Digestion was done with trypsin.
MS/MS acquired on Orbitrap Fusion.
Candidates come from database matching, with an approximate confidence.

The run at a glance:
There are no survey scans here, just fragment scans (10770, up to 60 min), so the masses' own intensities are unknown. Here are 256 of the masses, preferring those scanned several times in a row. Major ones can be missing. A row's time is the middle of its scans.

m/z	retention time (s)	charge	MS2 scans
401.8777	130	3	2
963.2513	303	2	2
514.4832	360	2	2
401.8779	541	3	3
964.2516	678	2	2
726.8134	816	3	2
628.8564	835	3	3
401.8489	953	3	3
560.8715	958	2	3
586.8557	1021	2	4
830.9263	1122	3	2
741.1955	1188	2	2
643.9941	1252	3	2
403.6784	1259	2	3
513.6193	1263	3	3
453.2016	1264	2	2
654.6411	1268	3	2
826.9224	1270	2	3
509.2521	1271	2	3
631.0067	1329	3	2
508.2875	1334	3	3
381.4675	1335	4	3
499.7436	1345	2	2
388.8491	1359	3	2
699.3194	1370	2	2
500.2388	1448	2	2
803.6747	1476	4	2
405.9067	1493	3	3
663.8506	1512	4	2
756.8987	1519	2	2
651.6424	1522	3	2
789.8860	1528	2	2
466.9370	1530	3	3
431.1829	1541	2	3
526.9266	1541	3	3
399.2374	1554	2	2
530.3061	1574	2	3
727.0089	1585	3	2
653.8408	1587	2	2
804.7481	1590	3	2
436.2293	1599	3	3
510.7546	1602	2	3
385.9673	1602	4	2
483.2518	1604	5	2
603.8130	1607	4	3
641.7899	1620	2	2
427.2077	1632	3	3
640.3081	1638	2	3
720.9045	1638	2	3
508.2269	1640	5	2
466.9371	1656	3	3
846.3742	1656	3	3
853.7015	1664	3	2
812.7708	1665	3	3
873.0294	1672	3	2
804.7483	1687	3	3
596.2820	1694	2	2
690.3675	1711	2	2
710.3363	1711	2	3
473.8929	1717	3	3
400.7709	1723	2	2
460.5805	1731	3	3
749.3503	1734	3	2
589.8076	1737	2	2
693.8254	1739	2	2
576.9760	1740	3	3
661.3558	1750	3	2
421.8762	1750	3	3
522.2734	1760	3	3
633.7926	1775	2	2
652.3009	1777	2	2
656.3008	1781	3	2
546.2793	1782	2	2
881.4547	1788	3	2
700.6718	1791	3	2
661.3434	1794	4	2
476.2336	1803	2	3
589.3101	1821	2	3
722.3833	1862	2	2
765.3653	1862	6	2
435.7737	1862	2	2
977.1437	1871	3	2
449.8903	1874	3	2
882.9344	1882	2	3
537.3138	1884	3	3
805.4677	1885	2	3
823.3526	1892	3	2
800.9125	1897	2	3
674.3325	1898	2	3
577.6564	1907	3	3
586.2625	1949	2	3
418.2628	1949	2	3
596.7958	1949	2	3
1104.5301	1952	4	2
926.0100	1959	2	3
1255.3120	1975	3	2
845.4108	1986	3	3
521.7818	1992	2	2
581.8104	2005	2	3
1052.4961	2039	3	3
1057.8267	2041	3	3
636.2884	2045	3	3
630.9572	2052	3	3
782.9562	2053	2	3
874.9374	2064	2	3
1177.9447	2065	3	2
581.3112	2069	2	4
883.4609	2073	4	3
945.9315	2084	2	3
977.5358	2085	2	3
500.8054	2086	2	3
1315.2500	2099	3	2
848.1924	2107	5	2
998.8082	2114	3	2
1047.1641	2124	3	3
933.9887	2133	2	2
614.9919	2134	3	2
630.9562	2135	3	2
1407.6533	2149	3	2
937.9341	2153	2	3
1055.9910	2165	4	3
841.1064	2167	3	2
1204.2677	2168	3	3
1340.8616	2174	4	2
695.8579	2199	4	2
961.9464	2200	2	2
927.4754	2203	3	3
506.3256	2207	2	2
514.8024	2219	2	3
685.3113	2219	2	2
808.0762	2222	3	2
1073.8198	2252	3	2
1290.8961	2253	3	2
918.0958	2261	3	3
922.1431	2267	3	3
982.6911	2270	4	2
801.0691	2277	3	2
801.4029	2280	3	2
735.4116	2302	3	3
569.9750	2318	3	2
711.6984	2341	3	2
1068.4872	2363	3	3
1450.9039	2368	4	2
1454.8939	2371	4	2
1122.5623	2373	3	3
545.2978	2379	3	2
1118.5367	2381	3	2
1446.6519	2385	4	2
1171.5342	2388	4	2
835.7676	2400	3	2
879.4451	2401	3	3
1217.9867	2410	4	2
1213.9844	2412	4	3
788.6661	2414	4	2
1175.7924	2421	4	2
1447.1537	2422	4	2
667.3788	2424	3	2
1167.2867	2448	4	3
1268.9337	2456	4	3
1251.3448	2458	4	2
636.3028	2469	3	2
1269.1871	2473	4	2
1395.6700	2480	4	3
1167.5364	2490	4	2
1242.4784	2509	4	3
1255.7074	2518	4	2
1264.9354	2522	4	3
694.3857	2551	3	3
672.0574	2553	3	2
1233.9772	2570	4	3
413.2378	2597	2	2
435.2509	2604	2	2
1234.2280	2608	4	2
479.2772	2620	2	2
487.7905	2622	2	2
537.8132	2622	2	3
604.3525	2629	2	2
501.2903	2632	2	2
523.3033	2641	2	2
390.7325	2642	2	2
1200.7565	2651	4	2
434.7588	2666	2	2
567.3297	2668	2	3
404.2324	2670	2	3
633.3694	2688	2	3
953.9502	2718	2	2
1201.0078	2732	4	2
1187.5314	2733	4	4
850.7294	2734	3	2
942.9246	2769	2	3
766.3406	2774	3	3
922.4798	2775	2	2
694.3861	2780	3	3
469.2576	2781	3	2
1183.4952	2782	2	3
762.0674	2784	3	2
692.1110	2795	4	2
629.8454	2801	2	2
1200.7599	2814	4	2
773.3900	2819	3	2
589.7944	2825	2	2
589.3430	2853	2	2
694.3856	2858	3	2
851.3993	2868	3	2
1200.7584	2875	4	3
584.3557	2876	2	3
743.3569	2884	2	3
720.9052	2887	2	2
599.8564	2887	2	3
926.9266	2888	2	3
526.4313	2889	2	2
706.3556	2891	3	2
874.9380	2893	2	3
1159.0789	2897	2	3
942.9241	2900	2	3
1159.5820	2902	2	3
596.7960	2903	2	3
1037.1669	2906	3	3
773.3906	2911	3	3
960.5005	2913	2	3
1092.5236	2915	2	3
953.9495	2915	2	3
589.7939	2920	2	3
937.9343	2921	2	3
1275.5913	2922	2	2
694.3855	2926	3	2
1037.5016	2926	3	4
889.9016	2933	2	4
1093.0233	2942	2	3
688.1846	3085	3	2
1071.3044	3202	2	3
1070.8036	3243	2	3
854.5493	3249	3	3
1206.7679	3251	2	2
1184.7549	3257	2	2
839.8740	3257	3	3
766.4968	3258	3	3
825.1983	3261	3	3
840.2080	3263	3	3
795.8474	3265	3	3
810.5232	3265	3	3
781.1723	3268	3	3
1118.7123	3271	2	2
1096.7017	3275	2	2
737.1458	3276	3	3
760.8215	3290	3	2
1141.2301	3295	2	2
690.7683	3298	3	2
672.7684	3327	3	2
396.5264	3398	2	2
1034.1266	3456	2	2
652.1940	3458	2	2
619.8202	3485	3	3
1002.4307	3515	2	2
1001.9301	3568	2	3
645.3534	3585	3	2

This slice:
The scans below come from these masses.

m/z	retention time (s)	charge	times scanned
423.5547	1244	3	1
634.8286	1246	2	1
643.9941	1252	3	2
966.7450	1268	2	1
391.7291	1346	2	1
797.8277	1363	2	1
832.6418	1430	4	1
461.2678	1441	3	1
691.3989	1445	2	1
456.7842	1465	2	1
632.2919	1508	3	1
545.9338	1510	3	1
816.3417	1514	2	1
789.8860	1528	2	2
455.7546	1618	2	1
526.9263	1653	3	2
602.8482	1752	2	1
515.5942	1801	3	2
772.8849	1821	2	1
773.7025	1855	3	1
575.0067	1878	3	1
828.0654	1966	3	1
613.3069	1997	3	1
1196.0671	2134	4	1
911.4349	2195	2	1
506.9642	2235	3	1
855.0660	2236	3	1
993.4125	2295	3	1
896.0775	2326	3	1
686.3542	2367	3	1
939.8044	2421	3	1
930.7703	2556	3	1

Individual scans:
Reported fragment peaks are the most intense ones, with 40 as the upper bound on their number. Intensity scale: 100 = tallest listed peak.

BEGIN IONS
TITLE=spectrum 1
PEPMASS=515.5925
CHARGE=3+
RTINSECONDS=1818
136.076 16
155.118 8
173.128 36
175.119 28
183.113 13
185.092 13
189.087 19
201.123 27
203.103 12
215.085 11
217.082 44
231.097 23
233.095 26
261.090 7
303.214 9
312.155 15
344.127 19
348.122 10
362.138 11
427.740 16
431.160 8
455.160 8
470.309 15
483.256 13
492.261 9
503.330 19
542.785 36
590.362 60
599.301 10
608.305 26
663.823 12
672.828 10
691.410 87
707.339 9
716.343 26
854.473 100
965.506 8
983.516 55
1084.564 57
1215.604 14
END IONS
Candidate: LSEMTEYTSSLKR
Confidence in the match: 99%
Fragment assignments:
| m/z | ion |
|---|---|
| 136.076 | imm Y |
| 173.128 | a2+ |
| 175.119 | y1+ |
| 183.113 | b2-H2O+ |
| 189.087 | internal TS |
| 201.123 | b2+ |
| 203.103 | internal TE-CO |
| 215.085 | internal MT-H2O |
| 217.082 | internal SE |
| 231.097 | internal TE |
| 233.095 | internal MT |
| 261.090 | internal EM |
| 303.214 | y2+ |
| 312.155 | b3-H2O+ |
| 344.127 | internal EMT-H2O |
| 348.122 | internal SEM |
| 362.138 | internal EMT |
| 427.740 | y7++ |
| 483.256 | y8-H2O++ |
| 492.261 | y8++ |
| 503.330 | y4+ |
| 542.785 | y9++ |
| 590.362 | y5+ |
| 599.301 | y10-H2O++ |
| 608.305 | y10++ |
| 663.823 | y11-H2O++ |
| 672.828 | y11++ |
| 691.410 | y6+ |
| 707.339 | y12-H2O++ |
| 716.343 | y12++ |
| 854.473 | y7+ |
| 965.506 | y8-H2O+ |
| 983.516 | y8+ |
| 1084.564 | y9+ |
| 1215.604 | y10+ |

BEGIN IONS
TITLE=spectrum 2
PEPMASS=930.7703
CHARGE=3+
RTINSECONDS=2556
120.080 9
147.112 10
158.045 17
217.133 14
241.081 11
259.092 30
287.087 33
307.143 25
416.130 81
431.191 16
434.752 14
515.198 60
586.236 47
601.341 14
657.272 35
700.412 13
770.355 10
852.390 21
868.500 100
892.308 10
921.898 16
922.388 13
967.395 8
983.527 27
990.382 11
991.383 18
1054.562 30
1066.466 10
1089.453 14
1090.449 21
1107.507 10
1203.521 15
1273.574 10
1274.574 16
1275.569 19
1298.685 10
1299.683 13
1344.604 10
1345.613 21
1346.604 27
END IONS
Candidate: FEDNPFSDPTIDNPFADPAVQQVAR
Confidence in the match: 90%
Fragment assignments:
| m/z | ion |
|---|---|
| 120.080 | imm F |
| 431.191 | internal PFAD |
| 434.752 | y8++ |
| 601.341 | y5+ |
| 700.412 | y6+ |
| 868.500 | y8+ |
| 983.527 | y9+ |
| 1054.562 | y10+ |
| 1298.685 | y12+ |
| 1299.683 | y12+ isotope |

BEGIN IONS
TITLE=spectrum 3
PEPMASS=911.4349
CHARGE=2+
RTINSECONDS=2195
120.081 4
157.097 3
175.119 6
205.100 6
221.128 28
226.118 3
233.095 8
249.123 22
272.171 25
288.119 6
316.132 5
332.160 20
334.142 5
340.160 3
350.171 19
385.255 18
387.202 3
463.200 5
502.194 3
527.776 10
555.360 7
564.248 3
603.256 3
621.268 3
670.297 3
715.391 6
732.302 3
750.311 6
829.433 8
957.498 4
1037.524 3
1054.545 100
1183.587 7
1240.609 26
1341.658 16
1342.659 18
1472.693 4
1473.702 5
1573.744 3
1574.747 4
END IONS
Candidate: TFTMTGEPQNC[+57.0215]GILPR
Confidence in the match: 99%
Fragment assignments:
| m/z | ion |
|---|---|
| 120.081 | imm F |
| 175.119 | y1+ |
| 205.100 | internal TM-CO |
| 221.128 | a2+ |
| 226.118 | internal PQ |
| 233.095 | internal TM |
| 249.123 | b2+ |
| 272.171 | y2+ |
| 288.119 | internal TGE |
| 316.132 | internal TMT-H2O |
| 332.160 | b3-H2O+ |
| 334.142 | internal TMT |
| 340.160 | internal PQN |
| 350.171 | b3+ |
| 385.255 | y3+ |
| 463.200 | b4-H2O+ |
| 527.776 | y9++ |
| 555.360 | y5+ |
| 564.248 | b5-H2O+ |
| 621.268 | b6-H2O+ |
| 670.297 | internal PQNC[+57.0215]GI |
| 715.391 | y6+ |
| 750.311 | b7-H2O+ |
| 829.433 | y7+ |
| 957.498 | y8+ |
| 1037.524 | y9-NH3+ |
| 1054.545 | y9+ |
| 1183.587 | y10+ |
| 1240.609 | y11+ |
| 1341.658 | y12+ |
| 1342.659 | y12+ isotope |
| 1472.693 | y13+ |
| 1473.702 | y13+ isotope |
| 1573.744 | y14+ |
| 1574.747 | y14+ isotope |

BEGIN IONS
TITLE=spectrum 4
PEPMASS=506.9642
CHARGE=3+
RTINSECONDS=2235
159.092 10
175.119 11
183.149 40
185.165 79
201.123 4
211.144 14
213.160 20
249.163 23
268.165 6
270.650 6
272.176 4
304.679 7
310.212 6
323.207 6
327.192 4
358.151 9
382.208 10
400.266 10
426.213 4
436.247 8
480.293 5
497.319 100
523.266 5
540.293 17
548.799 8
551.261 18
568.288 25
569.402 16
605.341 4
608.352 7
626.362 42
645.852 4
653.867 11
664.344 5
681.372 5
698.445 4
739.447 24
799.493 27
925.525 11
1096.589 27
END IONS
Candidate: VLPIGNWIEPPKR
Confidence in the match: 99%
Fragment assignments:
| m/z | ion |
|---|---|
| 159.092 | imm W |
| 175.119 | y1+ |
| 183.149 | internal LP-CO |
| 185.165 | a2+ |
| 211.144 | internal LP |
| 213.160 | b2+ |
| 249.163 | y4++ |
| 268.165 | internal PIG |
| 304.679 | y5-H2O++ |
| 310.212 | b3+ |
| 323.207 | internal PPK |
| 358.151 | internal GNW |
| 382.208 | internal PIGN |
| 400.266 | y3+ |
| 436.247 | y11+++ |
| 480.293 | y4-NH3+ |
| 497.319 | y4+ |
| 548.799 | y9++ |
| 568.288 | internal PIGNW |
| 605.341 | y10++ |
| 608.352 | y5-H2O+ |
| 626.362 | y5+ |
| 653.867 | y11++ |
| 681.372 | internal PIGNWI |
| 739.447 | y6+ |
| 925.525 | y7+ |
| 1096.589 | y9+ |

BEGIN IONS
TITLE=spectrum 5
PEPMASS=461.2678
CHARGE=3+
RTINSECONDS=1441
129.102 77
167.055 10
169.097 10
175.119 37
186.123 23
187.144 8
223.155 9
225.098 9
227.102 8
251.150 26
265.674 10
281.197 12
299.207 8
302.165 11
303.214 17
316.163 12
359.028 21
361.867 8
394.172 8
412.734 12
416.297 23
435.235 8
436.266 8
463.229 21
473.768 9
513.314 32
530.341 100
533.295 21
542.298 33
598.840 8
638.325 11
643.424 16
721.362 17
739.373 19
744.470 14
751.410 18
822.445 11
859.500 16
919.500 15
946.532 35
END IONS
Candidate: GKLHSDTINLKR
Confidence in the match: 99%
Fragment assignments:
| m/z | ion |
|---|---|
| 169.097 | b2-NH3+ |
| 175.119 | y1+ |
| 186.123 | b2+ |
| 223.155 | internal LH-CO |
| 225.098 | internal HS |
| 251.150 | internal LH |
| 265.674 | y4++ |
| 281.197 | b3-H2O+ |
| 299.207 | b3+ |
| 303.214 | y2+ |
| 361.867 | y9+++ |
| 416.297 | y3+ |
| 436.266 | b4+ |
| 473.768 | y8++ |
| 513.314 | y4-NH3+ |
| 530.341 | y4+ |
| 533.295 | y9-H2O++ |
| 542.298 | y9++ |
| 598.840 | y10++ |
| 638.325 | b6+ |
| 643.424 | y5+ |
| 721.362 | b7-H2O+ |
| 739.373 | b7+ |
| 744.470 | y6+ |
| 859.500 | y7+ |
| 946.532 | y8+ |
Likely also present: PEVHPAFANSGKK/3 at m/z 461.25, with b2+ 227.102, b4+ 463.229, y7+ 751.410, y8+ 822.445, y9+ 919.500

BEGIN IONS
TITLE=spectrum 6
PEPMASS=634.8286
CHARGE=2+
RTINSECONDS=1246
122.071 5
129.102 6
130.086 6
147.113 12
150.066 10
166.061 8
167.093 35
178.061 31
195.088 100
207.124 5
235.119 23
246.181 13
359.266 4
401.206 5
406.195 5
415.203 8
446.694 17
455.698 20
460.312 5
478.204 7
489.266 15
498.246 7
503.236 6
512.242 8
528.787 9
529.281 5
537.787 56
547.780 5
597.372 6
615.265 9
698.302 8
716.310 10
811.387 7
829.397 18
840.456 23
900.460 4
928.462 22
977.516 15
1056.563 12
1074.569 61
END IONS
Candidate: GHPHNEHTLVK
Confidence in the match: 99%
Fragment assignments:
| m/z | ion |
|---|---|
| 129.102 | y1-H2O+ |
| 130.086 | y1-NH3+ |
| 147.113 | y1+ |
| 167.093 | a2+ |
| 195.088 | b2+ |
| 207.124 | internal HP-CO |
| 235.119 | internal HP |
| 246.181 | y2+ |
| 359.266 | y3+ |
| 446.694 | b8-H2O++ |
| 455.698 | b8++ |
| 460.312 | y4+ |
| 478.204 | internal PHNE |
| 489.266 | y8++ |
| 503.236 | b9-H2O++ |
| 512.242 | b9++ |
| 528.787 | y9-H2O++ |
| 537.787 | y9++ |
| 597.372 | y5+ |
| 615.265 | internal PHNEH |
| 716.310 | internal PHNEHT |
| 840.456 | y7+ |
| 977.516 | y8+ |
| 1056.563 | y9-H2O+ |
| 1074.569 | y9+ |

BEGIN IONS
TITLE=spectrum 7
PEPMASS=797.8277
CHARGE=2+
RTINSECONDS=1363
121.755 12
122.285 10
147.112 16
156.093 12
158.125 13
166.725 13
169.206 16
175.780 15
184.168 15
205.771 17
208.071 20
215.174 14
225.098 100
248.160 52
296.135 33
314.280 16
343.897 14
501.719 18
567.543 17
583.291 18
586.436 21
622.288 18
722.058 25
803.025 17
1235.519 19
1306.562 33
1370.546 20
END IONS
Candidate: SHANM[+15.9949]EATDC[+57.0215]VDTK
Confidence in the match: 90%
Fragment assignments:
| m/z | ion |
|---|---|
| 147.112 | y1+ |
| 225.098 | b2+ |
| 248.160 | y2+ |
| 296.135 | b3+ |
| 622.288 | y5+ |
| 1235.519 | y11-CH4SO+ |
| 1306.562 | y12-CH4SO+ |
| 1370.546 | y12+ |

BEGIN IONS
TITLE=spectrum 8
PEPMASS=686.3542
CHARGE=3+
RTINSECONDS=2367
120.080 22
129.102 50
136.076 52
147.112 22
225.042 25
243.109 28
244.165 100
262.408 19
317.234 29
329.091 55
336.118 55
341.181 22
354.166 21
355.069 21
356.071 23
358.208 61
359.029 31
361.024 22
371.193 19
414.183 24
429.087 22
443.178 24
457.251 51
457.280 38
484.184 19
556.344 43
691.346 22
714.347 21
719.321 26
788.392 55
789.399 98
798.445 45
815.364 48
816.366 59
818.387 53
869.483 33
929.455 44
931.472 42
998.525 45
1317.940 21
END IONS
Candidate: AKDLMC[+57.0215]VLQEANQVVNPK
Confidence in the match: 99%
Fragment assignments:
| m/z | ion |
|---|---|
| 129.102 | y1-H2O+ |
| 147.112 | y1+ |
| 244.165 | y2+ |
| 341.181 | y3-NH3+ |
| 358.208 | y3+ |
| 371.193 | internal LQE |
| 457.280 | y4+ |
| 556.344 | y5+ |
| 719.321 | b6+ |
| 798.445 | y7+ |
| 818.387 | b7+ |
| 869.483 | y8+ |
| 929.455 | y16++ |
| 931.472 | b8+ |
| 998.525 | y9+ |

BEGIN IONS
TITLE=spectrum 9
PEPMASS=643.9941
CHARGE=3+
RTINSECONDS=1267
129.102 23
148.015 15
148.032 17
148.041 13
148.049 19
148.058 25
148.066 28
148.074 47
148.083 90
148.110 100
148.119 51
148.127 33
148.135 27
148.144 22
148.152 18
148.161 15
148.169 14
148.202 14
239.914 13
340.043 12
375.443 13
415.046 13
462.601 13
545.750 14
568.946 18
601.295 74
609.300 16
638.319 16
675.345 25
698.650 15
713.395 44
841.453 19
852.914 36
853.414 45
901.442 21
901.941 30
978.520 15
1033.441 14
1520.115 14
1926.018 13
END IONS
Candidate: KPPEEPHHHQPSKPER
Confidence in the match: 90%
Fragment assignments:
| m/z | ion |
|---|---|
| 568.946 | y14+++ |
| 601.295 | y15+++ |
| 609.300 | b10++ |
| 638.319 | p-NH3+++ |
| 675.345 | y11++ |
| 713.395 | y6+ |
| 841.453 | y7+ |
| 852.914 | y14++ |
| 853.414 | y14++ isotope |
| 901.442 | y15++ |
| 901.941 | y15++ isotope |
| 978.520 | y8+ |

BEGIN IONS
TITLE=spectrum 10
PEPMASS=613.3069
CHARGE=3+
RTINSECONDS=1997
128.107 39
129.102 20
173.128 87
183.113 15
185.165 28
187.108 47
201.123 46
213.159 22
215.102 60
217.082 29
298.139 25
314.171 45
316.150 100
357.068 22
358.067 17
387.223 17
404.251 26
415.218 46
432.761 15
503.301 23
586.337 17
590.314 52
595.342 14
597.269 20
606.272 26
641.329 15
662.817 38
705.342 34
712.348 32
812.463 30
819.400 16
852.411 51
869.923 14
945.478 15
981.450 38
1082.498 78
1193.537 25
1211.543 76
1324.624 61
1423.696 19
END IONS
Candidate: VTDVVLETEFDGEKEK
Confidence in the match: 99%
Fragment assignments:
| m/z | ion |
|---|---|
| 129.102 | y1-H2O+ |
| 173.128 | a2+ |
| 183.113 | b2-H2O+ |
| 185.165 | internal VL-CO |
| 187.108 | internal DV-CO |
| 201.123 | b2+ |
| 213.159 | internal VL |
| 215.102 | internal DV |
| 217.082 | internal TD |
| 298.139 | b3-H2O+ |
| 314.171 | internal DVV |
| 316.150 | b3+ |
| 387.223 | y3-NH3+ |
| 404.251 | y3+ |
| 415.218 | b4+ |
| 590.314 | y5+ |
| 597.269 | y10-H2O++ |
| 606.272 | y10++ |
| 662.817 | y11++ |
| 705.342 | y6+ |
| 712.348 | y12++ |
| 819.400 | y14++ |
| 852.411 | y7+ |
| 869.923 | y15++ |
| 981.450 | y8+ |
| 1082.498 | y9+ |
| 1193.537 | y10-H2O+ |
| 1211.543 | y10+ |
| 1324.624 | y11+ |
| 1423.696 | y12+ |

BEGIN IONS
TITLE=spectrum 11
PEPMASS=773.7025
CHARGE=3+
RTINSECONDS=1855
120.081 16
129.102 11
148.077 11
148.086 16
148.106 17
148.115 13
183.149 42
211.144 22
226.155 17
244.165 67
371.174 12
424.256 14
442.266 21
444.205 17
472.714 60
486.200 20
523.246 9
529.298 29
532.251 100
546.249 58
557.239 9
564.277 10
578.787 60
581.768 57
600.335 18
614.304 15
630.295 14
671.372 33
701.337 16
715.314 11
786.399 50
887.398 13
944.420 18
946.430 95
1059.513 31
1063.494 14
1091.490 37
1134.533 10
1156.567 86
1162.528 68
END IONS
Candidate: SPLHEHAN[+0.9840]GFAPLC[+57.0215]DAASPTPK isolated at M+1
Confidence in the match: 90%
Fragment assignments:
| m/z | ion |
|---|---|
| 120.081 | imm F |
| 129.102 | y1-H2O+ |
| 183.149 | internal PL-CO |
| 211.144 | internal PL |
| 226.155 | y2-H2O+ |
| 244.165 | y2+ |
| 371.174 | internal PLC[+57.0215] |
| 424.256 | y4-H2O+ |
| 442.266 | y4+ |
| 444.205 | b8++ |
| 472.714 | b9++ |
| 486.200 | internal PLC[+57.0215]D |
| 529.298 | y5+ |
| 546.249 | b10++ |
| 557.239 | internal PLC[+57.0215]DA |
| 564.277 | b5+ |
| 578.787 | y11++ |
| 581.768 | b11++ |
| 600.335 | y6+ |
| 614.304 | y12++ |
| 630.295 | b12++ |
| 671.372 | y7+ |
| 701.337 | b6+ |
| 786.399 | y8+ |
| 887.398 | b8+ |
| 944.420 | b9+ |
| 946.430 | y9+ |
| 1059.513 | y10+ |
| 1063.494 | a10+ |
| 1091.490 | b10+ |
| 1134.533 | a11+ |
| 1156.567 | y11+ |
| 1162.528 | b11+ |

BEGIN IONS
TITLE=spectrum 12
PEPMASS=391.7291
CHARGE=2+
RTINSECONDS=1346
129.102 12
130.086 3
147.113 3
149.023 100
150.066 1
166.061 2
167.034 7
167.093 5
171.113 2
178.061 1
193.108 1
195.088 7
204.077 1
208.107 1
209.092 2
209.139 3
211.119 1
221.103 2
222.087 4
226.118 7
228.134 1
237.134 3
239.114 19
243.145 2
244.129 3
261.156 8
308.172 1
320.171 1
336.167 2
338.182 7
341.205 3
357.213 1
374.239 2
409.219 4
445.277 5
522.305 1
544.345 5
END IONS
Candidate: THVALNK
Confidence in the match: 99%
Fragment assignments:
| m/z | ion |
|---|---|
| 129.102 | y1-H2O+ |
| 130.086 | y1-NH3+ |
| 147.113 | y1+ |
| 211.119 | a2+ |
| 221.103 | b2-H2O+ |
| 239.114 | b2+ |
| 243.145 | y2-H2O+ |
| 244.129 | y2-NH3+ |
| 261.156 | y2+ |
| 308.172 | internal HVA |
| 320.171 | b3-H2O+ |
| 338.182 | b3+ |
| 341.205 | y6++ |
| 357.213 | y3-NH3+ |
| 374.239 | y3+ |
| 409.219 | b4+ |
| 445.277 | y4+ |
| 522.305 | b5+ |
| 544.345 | y5+ |

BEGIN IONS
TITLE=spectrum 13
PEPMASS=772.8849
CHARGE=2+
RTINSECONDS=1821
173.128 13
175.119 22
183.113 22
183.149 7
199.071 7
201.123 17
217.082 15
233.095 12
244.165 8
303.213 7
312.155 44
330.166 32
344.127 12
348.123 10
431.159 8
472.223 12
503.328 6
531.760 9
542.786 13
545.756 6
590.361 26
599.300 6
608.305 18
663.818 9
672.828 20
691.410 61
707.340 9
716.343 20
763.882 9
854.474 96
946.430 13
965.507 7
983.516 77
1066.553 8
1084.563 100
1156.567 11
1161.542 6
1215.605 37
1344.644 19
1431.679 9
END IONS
Same neutral mass as scan 1, in a different charge state and at about the same time. The peaks in common include that scan's y7+, y8+, y9+, y9++, y10+, y10++, y11++ and y12++.
Candidate: LSEMTEYTSSLKR
Confidence in the match: 99%
Fragment assignments:
| m/z | ion |
|---|---|
| 173.128 | a2+ |
| 175.119 | y1+ |
| 183.113 | b2-H2O+ |
| 199.071 | internal SE-H2O |
| 201.123 | b2+ |
| 217.082 | internal SE |
| 233.095 | internal MT |
| 303.213 | y2+ |
| 312.155 | b3-H2O+ |
| 330.166 | b3+ |
| 348.123 | internal SEM |
| 503.328 | y4+ |
| 542.786 | y9++ |
| 590.361 | y5+ |
| 599.300 | y10-H2O++ |
| 608.305 | y10++ |
| 663.818 | y11-H2O++ |
| 672.828 | y11++ |
| 691.410 | y6+ |
| 707.340 | y12-H2O++ |
| 716.343 | y12++ |
| 763.882 | p-H2O++ |
| 854.474 | y7+ |
| 965.507 | y8-H2O+ |
| 983.516 | y8+ |
| 1066.553 | y9-H2O+ |
| 1084.563 | y9+ |
| 1215.605 | y10+ |
| 1344.644 | y11+ |
| 1431.679 | y12+ |

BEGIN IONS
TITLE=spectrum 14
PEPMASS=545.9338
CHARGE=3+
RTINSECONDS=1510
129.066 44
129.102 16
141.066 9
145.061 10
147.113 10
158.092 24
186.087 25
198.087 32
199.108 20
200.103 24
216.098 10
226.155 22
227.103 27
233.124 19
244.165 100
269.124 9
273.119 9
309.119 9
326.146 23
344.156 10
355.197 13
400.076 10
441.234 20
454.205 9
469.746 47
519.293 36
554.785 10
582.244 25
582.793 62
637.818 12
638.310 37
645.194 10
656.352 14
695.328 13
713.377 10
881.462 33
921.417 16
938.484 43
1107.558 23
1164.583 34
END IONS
Candidate: GAGSAQPEPQH[+57.0215]FQPK
Confidence in the match: 55%
Other contenders: GAGSAQPE[+57.0215]PQHFQPK, 15%
Fragment assignments (top candidate):
| m/z | ion |
|---|---|
| 129.066 | b2+ |
| 129.102 | y1-H2O+ |
| 145.061 | internal GS |
| 147.113 | y1+ |
| 158.092 | a3+ |
| 186.087 | b3+ |
| 198.087 | internal AGS-H2O |
| 199.108 | internal PE-CO |
| 200.103 | internal AQ |
| 216.098 | internal AGS |
| 226.155 | y2-H2O+ |
| 227.103 | internal PE |
| 244.165 | y2+ |
| 273.119 | b4+ |
| 326.146 | b5-H2O+ |
| 344.156 | b5+ |
| 355.197 | y3-NH3+ |
| 454.205 | b6-H2O+ |
| 469.746 | y7++ |
| 519.293 | y4+ |
| 582.793 | y9++ |
| 637.818 | y10-H2O++ |
| 638.310 | y10-NH3++ |
| 695.328 | internal PQH[+57.0215]FQ |
| 713.377 | y5+ |
| 938.484 | y7+ |
| 1164.583 | y9+ |

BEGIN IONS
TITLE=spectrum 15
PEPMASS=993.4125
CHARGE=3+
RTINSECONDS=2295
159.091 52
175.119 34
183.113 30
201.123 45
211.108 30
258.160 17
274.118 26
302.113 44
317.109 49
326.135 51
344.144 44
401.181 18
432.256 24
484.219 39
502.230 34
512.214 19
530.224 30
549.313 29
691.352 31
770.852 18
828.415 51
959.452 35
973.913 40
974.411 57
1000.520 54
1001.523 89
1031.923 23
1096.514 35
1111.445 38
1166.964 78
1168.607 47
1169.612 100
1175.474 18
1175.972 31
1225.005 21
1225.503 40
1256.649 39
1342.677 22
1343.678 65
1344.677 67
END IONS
Candidate: EVDWVQC[+57.0215]DGGC[+57.0215]DQWFHMHC[+57.0215]VGLSR
Confidence in the match: 90%
Fragment assignments:
| m/z | ion |
|---|---|
| 159.091 | imm W |
| 175.119 | y1+ |
| 201.123 | a2+ |
| 211.108 | b2-H2O+ |
| 274.118 | internal DW-CO |
| 302.113 | internal DW |
| 326.135 | b3-H2O+ |
| 344.144 | b3+ |
| 401.181 | internal VDW |
| 432.256 | y4+ |
| 502.230 | a4+ |
| 512.214 | b4-H2O+ |
| 530.224 | b4+ |
| 691.352 | y6+ |
| 770.852 | y12-NH3++ |
| 828.415 | y7+ |
| 959.452 | y8+ |
| 973.913 | y16++ |
| 974.411 | y16++ isotope |
| 1096.514 | y9+ |
| 1111.445 | y18++ |
| 1166.964 | y19-NH3++ |
| 1175.474 | y19++ |
| 1175.972 | y19++ isotope |
| 1225.005 | y20++ |
| 1225.503 | y20++ isotope |

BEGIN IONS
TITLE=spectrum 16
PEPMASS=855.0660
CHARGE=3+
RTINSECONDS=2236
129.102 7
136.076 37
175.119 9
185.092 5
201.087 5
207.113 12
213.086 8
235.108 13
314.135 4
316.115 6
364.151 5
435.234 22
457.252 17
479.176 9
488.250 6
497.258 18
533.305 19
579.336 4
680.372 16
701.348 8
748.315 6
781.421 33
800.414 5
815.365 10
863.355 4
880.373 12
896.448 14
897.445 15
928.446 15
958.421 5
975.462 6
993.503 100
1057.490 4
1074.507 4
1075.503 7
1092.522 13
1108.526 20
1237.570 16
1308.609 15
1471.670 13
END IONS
Candidate: EYKTEDNLVYAEDPDTFGTLSR
Confidence in the match: 99%
Fragment assignments:
| m/z | ion |
|---|---|
| 136.076 | imm Y |
| 175.119 | y1+ |
| 185.092 | internal DP-CO |
| 201.087 | internal AE |
| 207.113 | internal YA-CO |
| 213.086 | internal DP |
| 235.108 | internal YA |
| 314.135 | internal PDT |
| 316.115 | internal AED |
| 364.151 | internal YAE |
| 479.176 | internal YAED |
| 488.250 | y9-H2O++ |
| 497.258 | y9++ |
| 533.305 | y5+ |
| 680.372 | y6+ |
| 748.315 | b6-H2O+ |
| 781.421 | y7+ |
| 880.373 | b7+ |
| 896.448 | y8+ |
| 897.445 | y8+ isotope |
| 993.503 | y9+ |
| 1074.507 | b9-H2O+ |
| 1075.503 | b9-NH3+ |
| 1092.522 | b9+ |
| 1108.526 | y10+ |
| 1237.570 | y11+ |
| 1308.609 | y12+ |
| 1471.670 | y13+ |

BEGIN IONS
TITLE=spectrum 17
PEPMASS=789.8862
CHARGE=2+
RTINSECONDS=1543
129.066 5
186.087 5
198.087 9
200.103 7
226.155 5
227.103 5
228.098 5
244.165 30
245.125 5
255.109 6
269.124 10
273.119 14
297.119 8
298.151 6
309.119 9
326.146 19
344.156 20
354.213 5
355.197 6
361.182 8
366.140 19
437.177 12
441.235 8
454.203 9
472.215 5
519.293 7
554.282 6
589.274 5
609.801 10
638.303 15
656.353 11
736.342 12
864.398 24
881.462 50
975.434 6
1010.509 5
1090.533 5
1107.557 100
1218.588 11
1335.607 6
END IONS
Candidate: GAGSAQPEPQHFQPK
Confidence in the match: 99%
Fragment assignments:
| m/z | ion |
|---|---|
| 129.066 | b2+ |
| 186.087 | b3+ |
| 200.103 | internal AQ |
| 226.155 | y2-H2O+ |
| 227.103 | internal PE |
| 244.165 | y2+ |
| 245.125 | a4+ |
| 255.109 | b4-H2O+ |
| 273.119 | b4+ |
| 326.146 | b5-H2O+ |
| 344.156 | b5+ |
| 354.213 | y3-H2O+ |
| 355.197 | y3-NH3+ |
| 441.235 | y7++ |
| 454.203 | b6-H2O+ |
| 472.215 | b6+ |
| 519.293 | y4+ |
| 554.282 | y9++ |
| 589.274 | internal PEPQH |
| 609.801 | y10-NH3++ |
| 638.303 | internal PQHFQ |
| 656.353 | y5+ |
| 736.342 | internal PEPQHF |
| 881.462 | y7+ |
| 1010.509 | y8+ |
| 1090.533 | y9-NH3+ |
| 1107.557 | y9+ |
| 1218.588 | y10-NH3+ |
| 1335.607 | b13+ |

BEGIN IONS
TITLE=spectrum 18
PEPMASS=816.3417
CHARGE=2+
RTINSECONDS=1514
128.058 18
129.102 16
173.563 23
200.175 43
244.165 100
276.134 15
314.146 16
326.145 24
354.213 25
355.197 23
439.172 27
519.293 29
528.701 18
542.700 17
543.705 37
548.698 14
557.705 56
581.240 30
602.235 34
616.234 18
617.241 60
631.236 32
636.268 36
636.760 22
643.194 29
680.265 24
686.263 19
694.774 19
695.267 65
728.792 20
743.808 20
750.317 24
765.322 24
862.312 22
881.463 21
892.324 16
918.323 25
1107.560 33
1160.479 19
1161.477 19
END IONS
Candidate: GAGSAQPEPQHFQPK with an iron(III) ion in place of three protons (+52.911 Da); the site is not settled
Confidence in the match: 40%
Fragment assignments:
| m/z | ion |
|---|---|
| 129.102 | y1-H2O+ |
| 244.165 | y2+ |
| 326.145 | b5-H2O+ |
| 354.213 | y3-H2O+ |
| 355.197 | y3-NH3+ |
| 519.293 | y4+ |
| 881.463 | y7+ |
| 1160.479 | y9+ |
| 1161.477 | y9+ isotope |

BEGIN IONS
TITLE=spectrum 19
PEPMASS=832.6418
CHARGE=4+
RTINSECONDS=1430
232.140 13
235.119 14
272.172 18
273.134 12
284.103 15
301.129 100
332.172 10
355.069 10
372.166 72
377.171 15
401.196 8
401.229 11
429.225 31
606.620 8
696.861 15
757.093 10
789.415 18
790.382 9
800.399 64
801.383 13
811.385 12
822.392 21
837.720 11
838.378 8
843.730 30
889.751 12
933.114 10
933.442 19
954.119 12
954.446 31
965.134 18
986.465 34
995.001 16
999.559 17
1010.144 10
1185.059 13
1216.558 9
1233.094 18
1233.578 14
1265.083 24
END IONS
Candidate: YHAPPPHPPPAHTPHQHHQQQM[+15.9949]VSGGNNGR
Confidence in the match: 60%
Fragment assignments:
| m/z | ion |
|---|---|
| 232.140 | y2+ |
| 273.134 | a2+ |
| 301.129 | b2+ |
| 332.172 | b6++ |
| 372.166 | b3+ |
| 429.225 | internal PPPH |
| 838.378 | y15-H2O++ |
| 889.751 | b23+++ |

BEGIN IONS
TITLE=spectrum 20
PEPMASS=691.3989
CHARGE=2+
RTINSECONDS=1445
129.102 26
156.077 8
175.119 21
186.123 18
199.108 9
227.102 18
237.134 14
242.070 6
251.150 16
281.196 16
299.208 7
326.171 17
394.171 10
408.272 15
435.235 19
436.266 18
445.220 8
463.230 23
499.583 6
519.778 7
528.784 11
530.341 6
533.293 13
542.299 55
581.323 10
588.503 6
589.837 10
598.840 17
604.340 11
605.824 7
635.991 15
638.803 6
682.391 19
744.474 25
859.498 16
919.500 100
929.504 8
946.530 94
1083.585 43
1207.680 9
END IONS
Same neutral mass as scan 5, at another charge and at about the same time. Recurring here: scan 5's b4+, y1+, y4+, y6+, y7+, y8+, y9++ and y10++.
Candidate: GKLHSDTINLKR
Confidence in the match: 99%
Fragment assignments:
| m/z | ion |
|---|---|
| 175.119 | y1+ |
| 186.123 | b2+ |
| 251.150 | internal LH |
| 281.196 | b3-H2O+ |
| 299.208 | b3+ |
| 408.272 | a4+ |
| 436.266 | b4+ |
| 530.341 | y4+ |
| 533.293 | y9-H2O++ |
| 542.299 | y9++ |
| 589.837 | y10-H2O++ |
| 598.840 | y10++ |
| 604.340 | b11++ |
| 682.391 | p-H2O++ |
| 744.474 | y6+ |
| 859.498 | y7+ |
| 929.504 | y8-NH3+ |
| 946.530 | y8+ |
| 1083.585 | y9+ |
| 1207.680 | b11+ |

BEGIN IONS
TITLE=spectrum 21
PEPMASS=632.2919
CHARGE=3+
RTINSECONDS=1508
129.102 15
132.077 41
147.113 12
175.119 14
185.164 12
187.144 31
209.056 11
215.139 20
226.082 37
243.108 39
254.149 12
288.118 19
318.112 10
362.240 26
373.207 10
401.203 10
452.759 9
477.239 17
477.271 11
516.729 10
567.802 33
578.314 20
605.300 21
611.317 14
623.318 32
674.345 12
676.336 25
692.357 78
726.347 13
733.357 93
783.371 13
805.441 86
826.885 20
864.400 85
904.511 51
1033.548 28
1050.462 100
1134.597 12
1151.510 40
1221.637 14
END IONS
Candidate: NQSNDDSTEVLNTDSKK
Confidence in the match: 99%
Fragment assignments:
| m/z | ion |
|---|---|
| 129.102 | y1-H2O+ |
| 147.113 | y1+ |
| 226.082 | b2-NH3+ |
| 243.108 | b2+ |
| 362.240 | y3+ |
| 452.759 | y8++ |
| 477.271 | y4+ |
| 567.802 | y10++ |
| 578.314 | y5+ |
| 611.317 | y11++ |
| 674.345 | y6-H2O+ |
| 692.357 | y6+ |
| 726.347 | y13++ |
| 783.371 | y14++ |
| 805.441 | y7+ |
| 826.885 | y15++ |
| 904.511 | y8+ |
| 1033.548 | y9+ |
| 1134.597 | y10+ |
| 1221.637 | y11+ |

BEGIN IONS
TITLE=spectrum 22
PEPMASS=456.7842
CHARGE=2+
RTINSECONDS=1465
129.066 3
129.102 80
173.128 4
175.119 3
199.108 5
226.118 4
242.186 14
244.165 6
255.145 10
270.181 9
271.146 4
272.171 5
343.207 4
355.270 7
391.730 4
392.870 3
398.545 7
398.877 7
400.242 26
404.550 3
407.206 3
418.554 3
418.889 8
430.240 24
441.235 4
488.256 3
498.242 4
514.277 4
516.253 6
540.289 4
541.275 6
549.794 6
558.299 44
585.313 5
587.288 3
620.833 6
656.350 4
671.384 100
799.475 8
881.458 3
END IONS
Candidate: IKIQSAPR
Confidence in the match: 99%
Fragment assignments:
| m/z | ion |
|---|---|
| 175.119 | y1+ |
| 242.186 | b2+ |
| 255.145 | y2-NH3+ |
| 272.171 | y2+ |
| 343.207 | y3+ |
| 355.270 | b3+ |
| 391.730 | y7-NH3++ |
| 400.242 | y7++ |
| 430.240 | y4+ |
| 540.289 | y5-H2O+ |
| 541.275 | y5-NH3+ |
| 558.299 | y5+ |
| 671.384 | y6+ |
| 799.475 | y7+ |
Likely also present: SRGAGSAQPEPQHFQPK/4 at m/z 456.23, with y2+ 244.165, b6+ 516.253, b7+ 587.288, y5+ 656.350, y7+ 881.458

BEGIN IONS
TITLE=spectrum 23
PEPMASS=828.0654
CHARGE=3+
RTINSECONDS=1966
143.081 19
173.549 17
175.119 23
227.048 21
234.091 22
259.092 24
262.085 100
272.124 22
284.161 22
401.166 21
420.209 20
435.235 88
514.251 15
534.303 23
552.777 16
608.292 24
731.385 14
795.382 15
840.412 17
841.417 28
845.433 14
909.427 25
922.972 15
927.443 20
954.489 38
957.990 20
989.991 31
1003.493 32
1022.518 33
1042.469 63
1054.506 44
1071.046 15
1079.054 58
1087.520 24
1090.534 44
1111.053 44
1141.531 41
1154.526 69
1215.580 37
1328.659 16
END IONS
Candidate: TC[+57.0215]LEALRENQISGTNNM[+15.9949]VPYR
Confidence in the match: 95%
Fragment assignments:
| m/z | ion |
|---|---|
| 175.119 | y1+ |
| 234.091 | a2+ |
| 262.085 | b2+ |
| 435.235 | y3+ |
| 534.303 | y4+ |
| 608.292 | b10++ |
| 731.385 | y6-CH4SO+ |
| 795.382 | y6+ |
| 909.427 | y7+ |
| 957.990 | y17-CH4SO++ |
| 989.991 | y17++ |
| 1003.493 | y9-CH4SO+ |
| 1022.518 | y18-CH4SO++ |
| 1054.506 | y18++ |
| 1079.054 | y19-CH4SO++ |
| 1087.520 | b9+ |
| 1090.534 | y10-CH4SO+ |
| 1111.053 | y19++ |
| 1154.526 | y10+ |
| 1215.580 | b10+ |
| 1328.659 | b11+ |

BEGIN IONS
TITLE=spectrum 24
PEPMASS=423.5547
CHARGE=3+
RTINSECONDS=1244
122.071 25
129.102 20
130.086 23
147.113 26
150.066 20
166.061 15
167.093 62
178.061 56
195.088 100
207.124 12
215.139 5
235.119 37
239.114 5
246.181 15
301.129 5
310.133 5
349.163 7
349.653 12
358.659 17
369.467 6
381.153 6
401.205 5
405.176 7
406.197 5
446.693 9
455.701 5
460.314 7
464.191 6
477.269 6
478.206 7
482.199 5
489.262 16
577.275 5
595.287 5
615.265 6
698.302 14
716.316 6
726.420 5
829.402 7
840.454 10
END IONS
The same neutral mass as scan 6, at another charge and at about the same time. Recurring here: scan 6's b2+, b8++, y1+, y2+, y4+, y7+ and y8++.
Candidate: GHPHNEHTLVK
Confidence in the match: 99%
Fragment assignments:
| m/z | ion |
|---|---|
| 129.102 | y1-H2O+ |
| 130.086 | y1-NH3+ |
| 147.113 | y1+ |
| 167.093 | a2+ |
| 195.088 | b2+ |
| 207.124 | internal HP-CO |
| 215.139 | internal TL |
| 235.119 | internal HP |
| 239.114 | internal HT |
| 246.181 | y2+ |
| 349.163 | internal PHN |
| 381.153 | internal HNE |
| 405.176 | b7++ |
| 446.693 | b8-H2O++ |
| 455.701 | b8++ |
| 460.314 | y4+ |
| 478.206 | internal PHNE |
| 482.199 | internal NEHT |
| 489.262 | y8++ |
| 615.265 | internal PHNEH |
| 716.316 | internal PHNEHT |
| 726.420 | y6+ |
| 840.454 | y7+ |

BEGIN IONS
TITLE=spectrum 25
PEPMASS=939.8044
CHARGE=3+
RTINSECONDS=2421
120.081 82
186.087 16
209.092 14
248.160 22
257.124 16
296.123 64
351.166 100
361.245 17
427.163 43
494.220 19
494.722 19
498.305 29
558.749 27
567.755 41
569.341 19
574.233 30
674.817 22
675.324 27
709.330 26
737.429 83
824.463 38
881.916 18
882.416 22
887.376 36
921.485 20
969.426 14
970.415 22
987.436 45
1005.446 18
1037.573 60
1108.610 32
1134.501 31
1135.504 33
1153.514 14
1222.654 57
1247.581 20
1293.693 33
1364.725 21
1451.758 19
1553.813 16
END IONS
Candidate: QPSMFQNATFLTSAANAVNSPAAHLTK
Confidence in the match: 99%
Fragment assignments:
| m/z | ion |
|---|---|
| 120.081 | imm F |
| 186.087 | internal NA |
| 209.092 | b2-NH3+ |
| 248.160 | y2+ |
| 257.124 | internal AAN |
| 296.123 | b3-NH3+ |
| 361.245 | y3+ |
| 427.163 | b4-NH3+ |
| 498.305 | y4+ |
| 569.341 | y5+ |
| 574.233 | b5-NH3+ |
| 737.429 | y7+ |
| 824.463 | y8+ |
| 887.376 | b8-NH3+ |
| 921.485 | y9-NH3+ |
| 987.436 | b9-H2O+ |
| 1005.446 | b9+ |
| 1037.573 | y10+ |
| 1108.610 | y11+ |
| 1134.501 | b10-H2O+ |
| 1135.504 | b10-H2O+ isotope |
| 1222.654 | y12+ |
| 1247.581 | b11-H2O+ |
| 1293.693 | y13+ |
| 1364.725 | y14+ |
| 1451.758 | y15+ |

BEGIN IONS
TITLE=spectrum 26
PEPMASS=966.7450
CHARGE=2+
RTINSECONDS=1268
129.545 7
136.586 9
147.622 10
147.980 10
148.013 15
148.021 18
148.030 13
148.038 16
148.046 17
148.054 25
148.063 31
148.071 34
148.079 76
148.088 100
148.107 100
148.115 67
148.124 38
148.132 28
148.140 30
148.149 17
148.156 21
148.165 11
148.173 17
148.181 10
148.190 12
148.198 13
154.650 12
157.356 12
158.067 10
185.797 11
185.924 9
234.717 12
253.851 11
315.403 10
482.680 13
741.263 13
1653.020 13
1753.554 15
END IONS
Candidate: no confident match

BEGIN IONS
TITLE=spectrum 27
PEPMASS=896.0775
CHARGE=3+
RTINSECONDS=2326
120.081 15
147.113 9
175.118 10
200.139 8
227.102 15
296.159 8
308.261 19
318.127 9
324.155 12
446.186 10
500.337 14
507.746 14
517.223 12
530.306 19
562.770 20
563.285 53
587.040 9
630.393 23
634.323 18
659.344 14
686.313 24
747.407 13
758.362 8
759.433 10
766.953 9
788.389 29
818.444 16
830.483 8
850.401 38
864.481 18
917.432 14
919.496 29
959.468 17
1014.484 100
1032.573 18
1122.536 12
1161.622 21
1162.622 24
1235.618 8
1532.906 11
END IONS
Candidate: MWQALQDNPPESFQPEEEGGVAAR
Confidence in the match: 90%
Fragment assignments:
| m/z | ion |
|---|---|
| 120.081 | imm F |
| 175.118 | y1+ |
| 227.102 | internal PE |
| 318.127 | b2+ |
| 324.155 | internal PPE |
| 446.186 | b3+ |
| 507.746 | y10++ |
| 517.223 | b4+ |
| 530.306 | y6+ |
| 562.770 | y11-H2O++ |
| 659.344 | y7+ |
| 686.313 | internal PPESFQ |
| 758.362 | b6+ |
| 788.389 | y8+ |
| 850.401 | y16++ |
| 917.432 | y9+ |
| 1014.484 | y10+ |

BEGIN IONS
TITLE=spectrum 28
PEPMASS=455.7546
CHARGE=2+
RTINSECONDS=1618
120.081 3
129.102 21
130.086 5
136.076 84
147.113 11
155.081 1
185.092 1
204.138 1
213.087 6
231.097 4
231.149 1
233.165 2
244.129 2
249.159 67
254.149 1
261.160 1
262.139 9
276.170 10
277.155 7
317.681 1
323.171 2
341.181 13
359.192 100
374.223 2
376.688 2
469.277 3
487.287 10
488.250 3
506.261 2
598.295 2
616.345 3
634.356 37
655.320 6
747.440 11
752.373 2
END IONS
Candidate: YIFKPDK
Confidence in the match: 99%
Fragment assignments:
| m/z | ion |
|---|---|
| 120.081 | imm F |
| 129.102 | y1-H2O+ |
| 130.086 | y1-NH3+ |
| 136.076 | imm Y |
| 147.113 | y1+ |
| 185.092 | internal PD-CO |
| 213.087 | internal PD |
| 233.165 | internal IF-CO |
| 244.129 | y2-H2O+ |
| 249.159 | a2+ |
| 261.160 | internal IF |
| 262.139 | y2+ |
| 276.170 | internal FK |
| 277.155 | b2+ |
| 317.681 | y5++ |
| 341.181 | y3-H2O+ |
| 359.192 | y3+ |
| 374.223 | y6++ |
| 469.277 | y4-H2O+ |
| 487.287 | y4+ |
| 488.250 | internal FKPD |
| 616.345 | y5-H2O+ |
| 634.356 | y5+ |
| 747.440 | y6+ |

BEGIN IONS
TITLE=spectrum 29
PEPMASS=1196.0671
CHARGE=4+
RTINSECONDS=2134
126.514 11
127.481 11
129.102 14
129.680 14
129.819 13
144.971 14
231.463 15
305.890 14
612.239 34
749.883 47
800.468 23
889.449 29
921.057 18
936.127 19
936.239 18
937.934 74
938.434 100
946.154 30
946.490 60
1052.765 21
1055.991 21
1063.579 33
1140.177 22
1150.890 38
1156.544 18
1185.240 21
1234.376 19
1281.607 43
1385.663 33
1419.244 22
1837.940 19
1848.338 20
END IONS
Candidate: none found

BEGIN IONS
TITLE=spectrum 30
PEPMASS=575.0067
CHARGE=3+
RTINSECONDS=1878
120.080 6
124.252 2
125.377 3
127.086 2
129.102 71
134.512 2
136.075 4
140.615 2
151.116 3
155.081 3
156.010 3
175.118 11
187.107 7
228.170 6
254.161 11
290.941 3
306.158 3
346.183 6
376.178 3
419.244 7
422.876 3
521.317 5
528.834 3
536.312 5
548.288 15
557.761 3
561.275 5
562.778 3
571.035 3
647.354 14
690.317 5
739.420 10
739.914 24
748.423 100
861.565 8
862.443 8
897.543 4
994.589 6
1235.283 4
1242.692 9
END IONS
Candidate: VKPRPVALNTVELMR
Confidence in the match: 99%
Fragment assignments:
| m/z | ion |
|---|---|
| 175.118 | y1+ |
| 228.170 | b2+ |
| 254.161 | internal PR |
| 306.158 | y2+ |
| 419.244 | y3+ |
| 521.317 | internal PRPVA |
| 548.288 | y4+ |
| 647.354 | y5+ |
| 739.420 | y13-H2O++ |
| 739.914 | y13-NH3++ |
| 748.423 | y13++ |
| 861.565 | b8+ |
| 862.443 | y7+ |
| 1242.692 | y11+ |

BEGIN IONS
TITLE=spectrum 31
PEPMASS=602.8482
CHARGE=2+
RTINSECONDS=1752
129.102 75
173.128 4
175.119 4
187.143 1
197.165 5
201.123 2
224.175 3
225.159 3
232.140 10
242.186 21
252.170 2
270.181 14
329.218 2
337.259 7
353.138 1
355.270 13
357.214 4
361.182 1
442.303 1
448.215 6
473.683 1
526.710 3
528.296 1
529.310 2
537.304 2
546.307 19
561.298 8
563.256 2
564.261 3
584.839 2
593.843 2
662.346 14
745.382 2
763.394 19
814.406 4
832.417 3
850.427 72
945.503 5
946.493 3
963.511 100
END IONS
Candidate: LKLSTTLSEGR
Confidence in the match: 99%
Fragment assignments:
| m/z | ion |
|---|---|
| 173.128 | internal LS-CO |
| 175.119 | y1+ |
| 201.123 | internal LS |
| 224.175 | b2-H2O+ |
| 225.159 | b2-NH3+ |
| 232.140 | y2+ |
| 242.186 | b2+ |
| 329.218 | internal KLS |
| 337.259 | b3-H2O+ |
| 355.270 | b3+ |
| 361.182 | y3+ |
| 442.303 | b4+ |
| 448.215 | y4+ |
| 537.304 | y10-H2O++ |
| 546.307 | y10++ |
| 561.298 | y5+ |
| 593.843 | p-H2O++ |
| 662.346 | y6+ |
| 745.382 | y7-H2O+ |
| 763.394 | y7+ |
| 832.417 | y8-H2O+ |
| 850.427 | y8+ |
| 945.503 | y9-H2O+ |
| 963.511 | y9+ |

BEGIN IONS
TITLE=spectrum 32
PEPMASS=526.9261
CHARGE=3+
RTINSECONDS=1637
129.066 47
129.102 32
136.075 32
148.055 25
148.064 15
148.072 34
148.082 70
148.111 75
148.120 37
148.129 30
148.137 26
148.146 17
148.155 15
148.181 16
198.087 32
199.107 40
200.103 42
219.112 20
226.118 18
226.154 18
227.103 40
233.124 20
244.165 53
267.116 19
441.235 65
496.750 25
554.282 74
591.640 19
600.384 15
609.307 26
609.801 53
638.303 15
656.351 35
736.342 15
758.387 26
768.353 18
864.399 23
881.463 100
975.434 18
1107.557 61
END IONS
The same neutral mass as scan 17, in a different charge state, but 2 min later. Shared peaks include scan 17's b2+, y2+, y5+, y7+, y7++, y9+ and y9++.
Candidate: GAGSAQPEPQHFQPK
Confidence in the match: 90%
Fragment assignments:
| m/z | ion |
|---|---|
| 129.066 | b2+ |
| 129.102 | y1-H2O+ |
| 226.154 | y2-H2O+ |
| 244.165 | y2+ |
| 441.235 | y7++ |
| 496.750 | y8-H2O++ |
| 554.282 | y9++ |
| 609.307 | y10-H2O++ |
| 609.801 | y10-NH3++ |
| 638.303 | internal PQHFQ |
| 656.351 | y5+ |
| 736.342 | internal PEPQHF |
| 881.463 | y7+ |
| 1107.557 | y9+ |

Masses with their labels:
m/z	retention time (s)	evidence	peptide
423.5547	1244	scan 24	GHPHNEHTLVK
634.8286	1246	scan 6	GHPHNEHTLVK
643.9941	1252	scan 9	KPPEEPHHHQPSKPER
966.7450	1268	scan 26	no label
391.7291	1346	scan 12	THVALNK
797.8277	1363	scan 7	SHANM[+15.9949]EATDC[+57.0215]VDTK
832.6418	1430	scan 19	YHAPPPHPPPAHTPHQHHQQQM[+15.9949]VSGGNNGR (uncertain)
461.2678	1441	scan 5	GKLHSDTINLKR
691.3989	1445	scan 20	GKLHSDTINLKR
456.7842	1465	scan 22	IKIQSAPR
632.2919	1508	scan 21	NQSNDDSTEVLNTDSKK
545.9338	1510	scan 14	GAGSAQPEPQH[+57.0215]FQPK (uncertain)
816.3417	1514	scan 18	GAGSAQPEPQHFQPK, carrying an iron(III) ion in place of three protons (+52.911 Da) at an undetermined site (only a guess)
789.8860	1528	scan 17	GAGSAQPEPQHFQPK
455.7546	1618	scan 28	YIFKPDK
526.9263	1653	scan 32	GAGSAQPEPQHFQPK
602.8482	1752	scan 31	LKLSTTLSEGR
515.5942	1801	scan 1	LSEMTEYTSSLKR
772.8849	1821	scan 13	LSEMTEYTSSLKR
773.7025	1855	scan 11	SPLHEHAN[+0.9840]GFAPLC[+57.0215]DAASPTPK isolated at M+1
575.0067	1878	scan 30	VKPRPVALNTVELMR
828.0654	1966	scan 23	TC[+57.0215]LEALRENQISGTNNM[+15.9949]VPYR
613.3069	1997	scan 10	VTDVVLETEFDGEKEK
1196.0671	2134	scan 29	no label
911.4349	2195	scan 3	TFTMTGEPQNC[+57.0215]GILPR
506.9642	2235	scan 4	VLPIGNWIEPPKR
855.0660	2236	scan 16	EYKTEDNLVYAEDPDTFGTLSR
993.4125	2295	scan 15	EVDWVQC[+57.0215]DGGC[+57.0215]DQWFHMHC[+57.0215]VGLSR
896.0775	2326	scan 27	MWQALQDNPPESFQPEEEGGVAAR
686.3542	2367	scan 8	AKDLMC[+57.0215]VLQEANQVVNPK
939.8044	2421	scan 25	QPSMFQNATFLTSAANAVNSPAAHLTK
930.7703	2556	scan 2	FEDNPFSDPTIDNPFADPAVQQVAR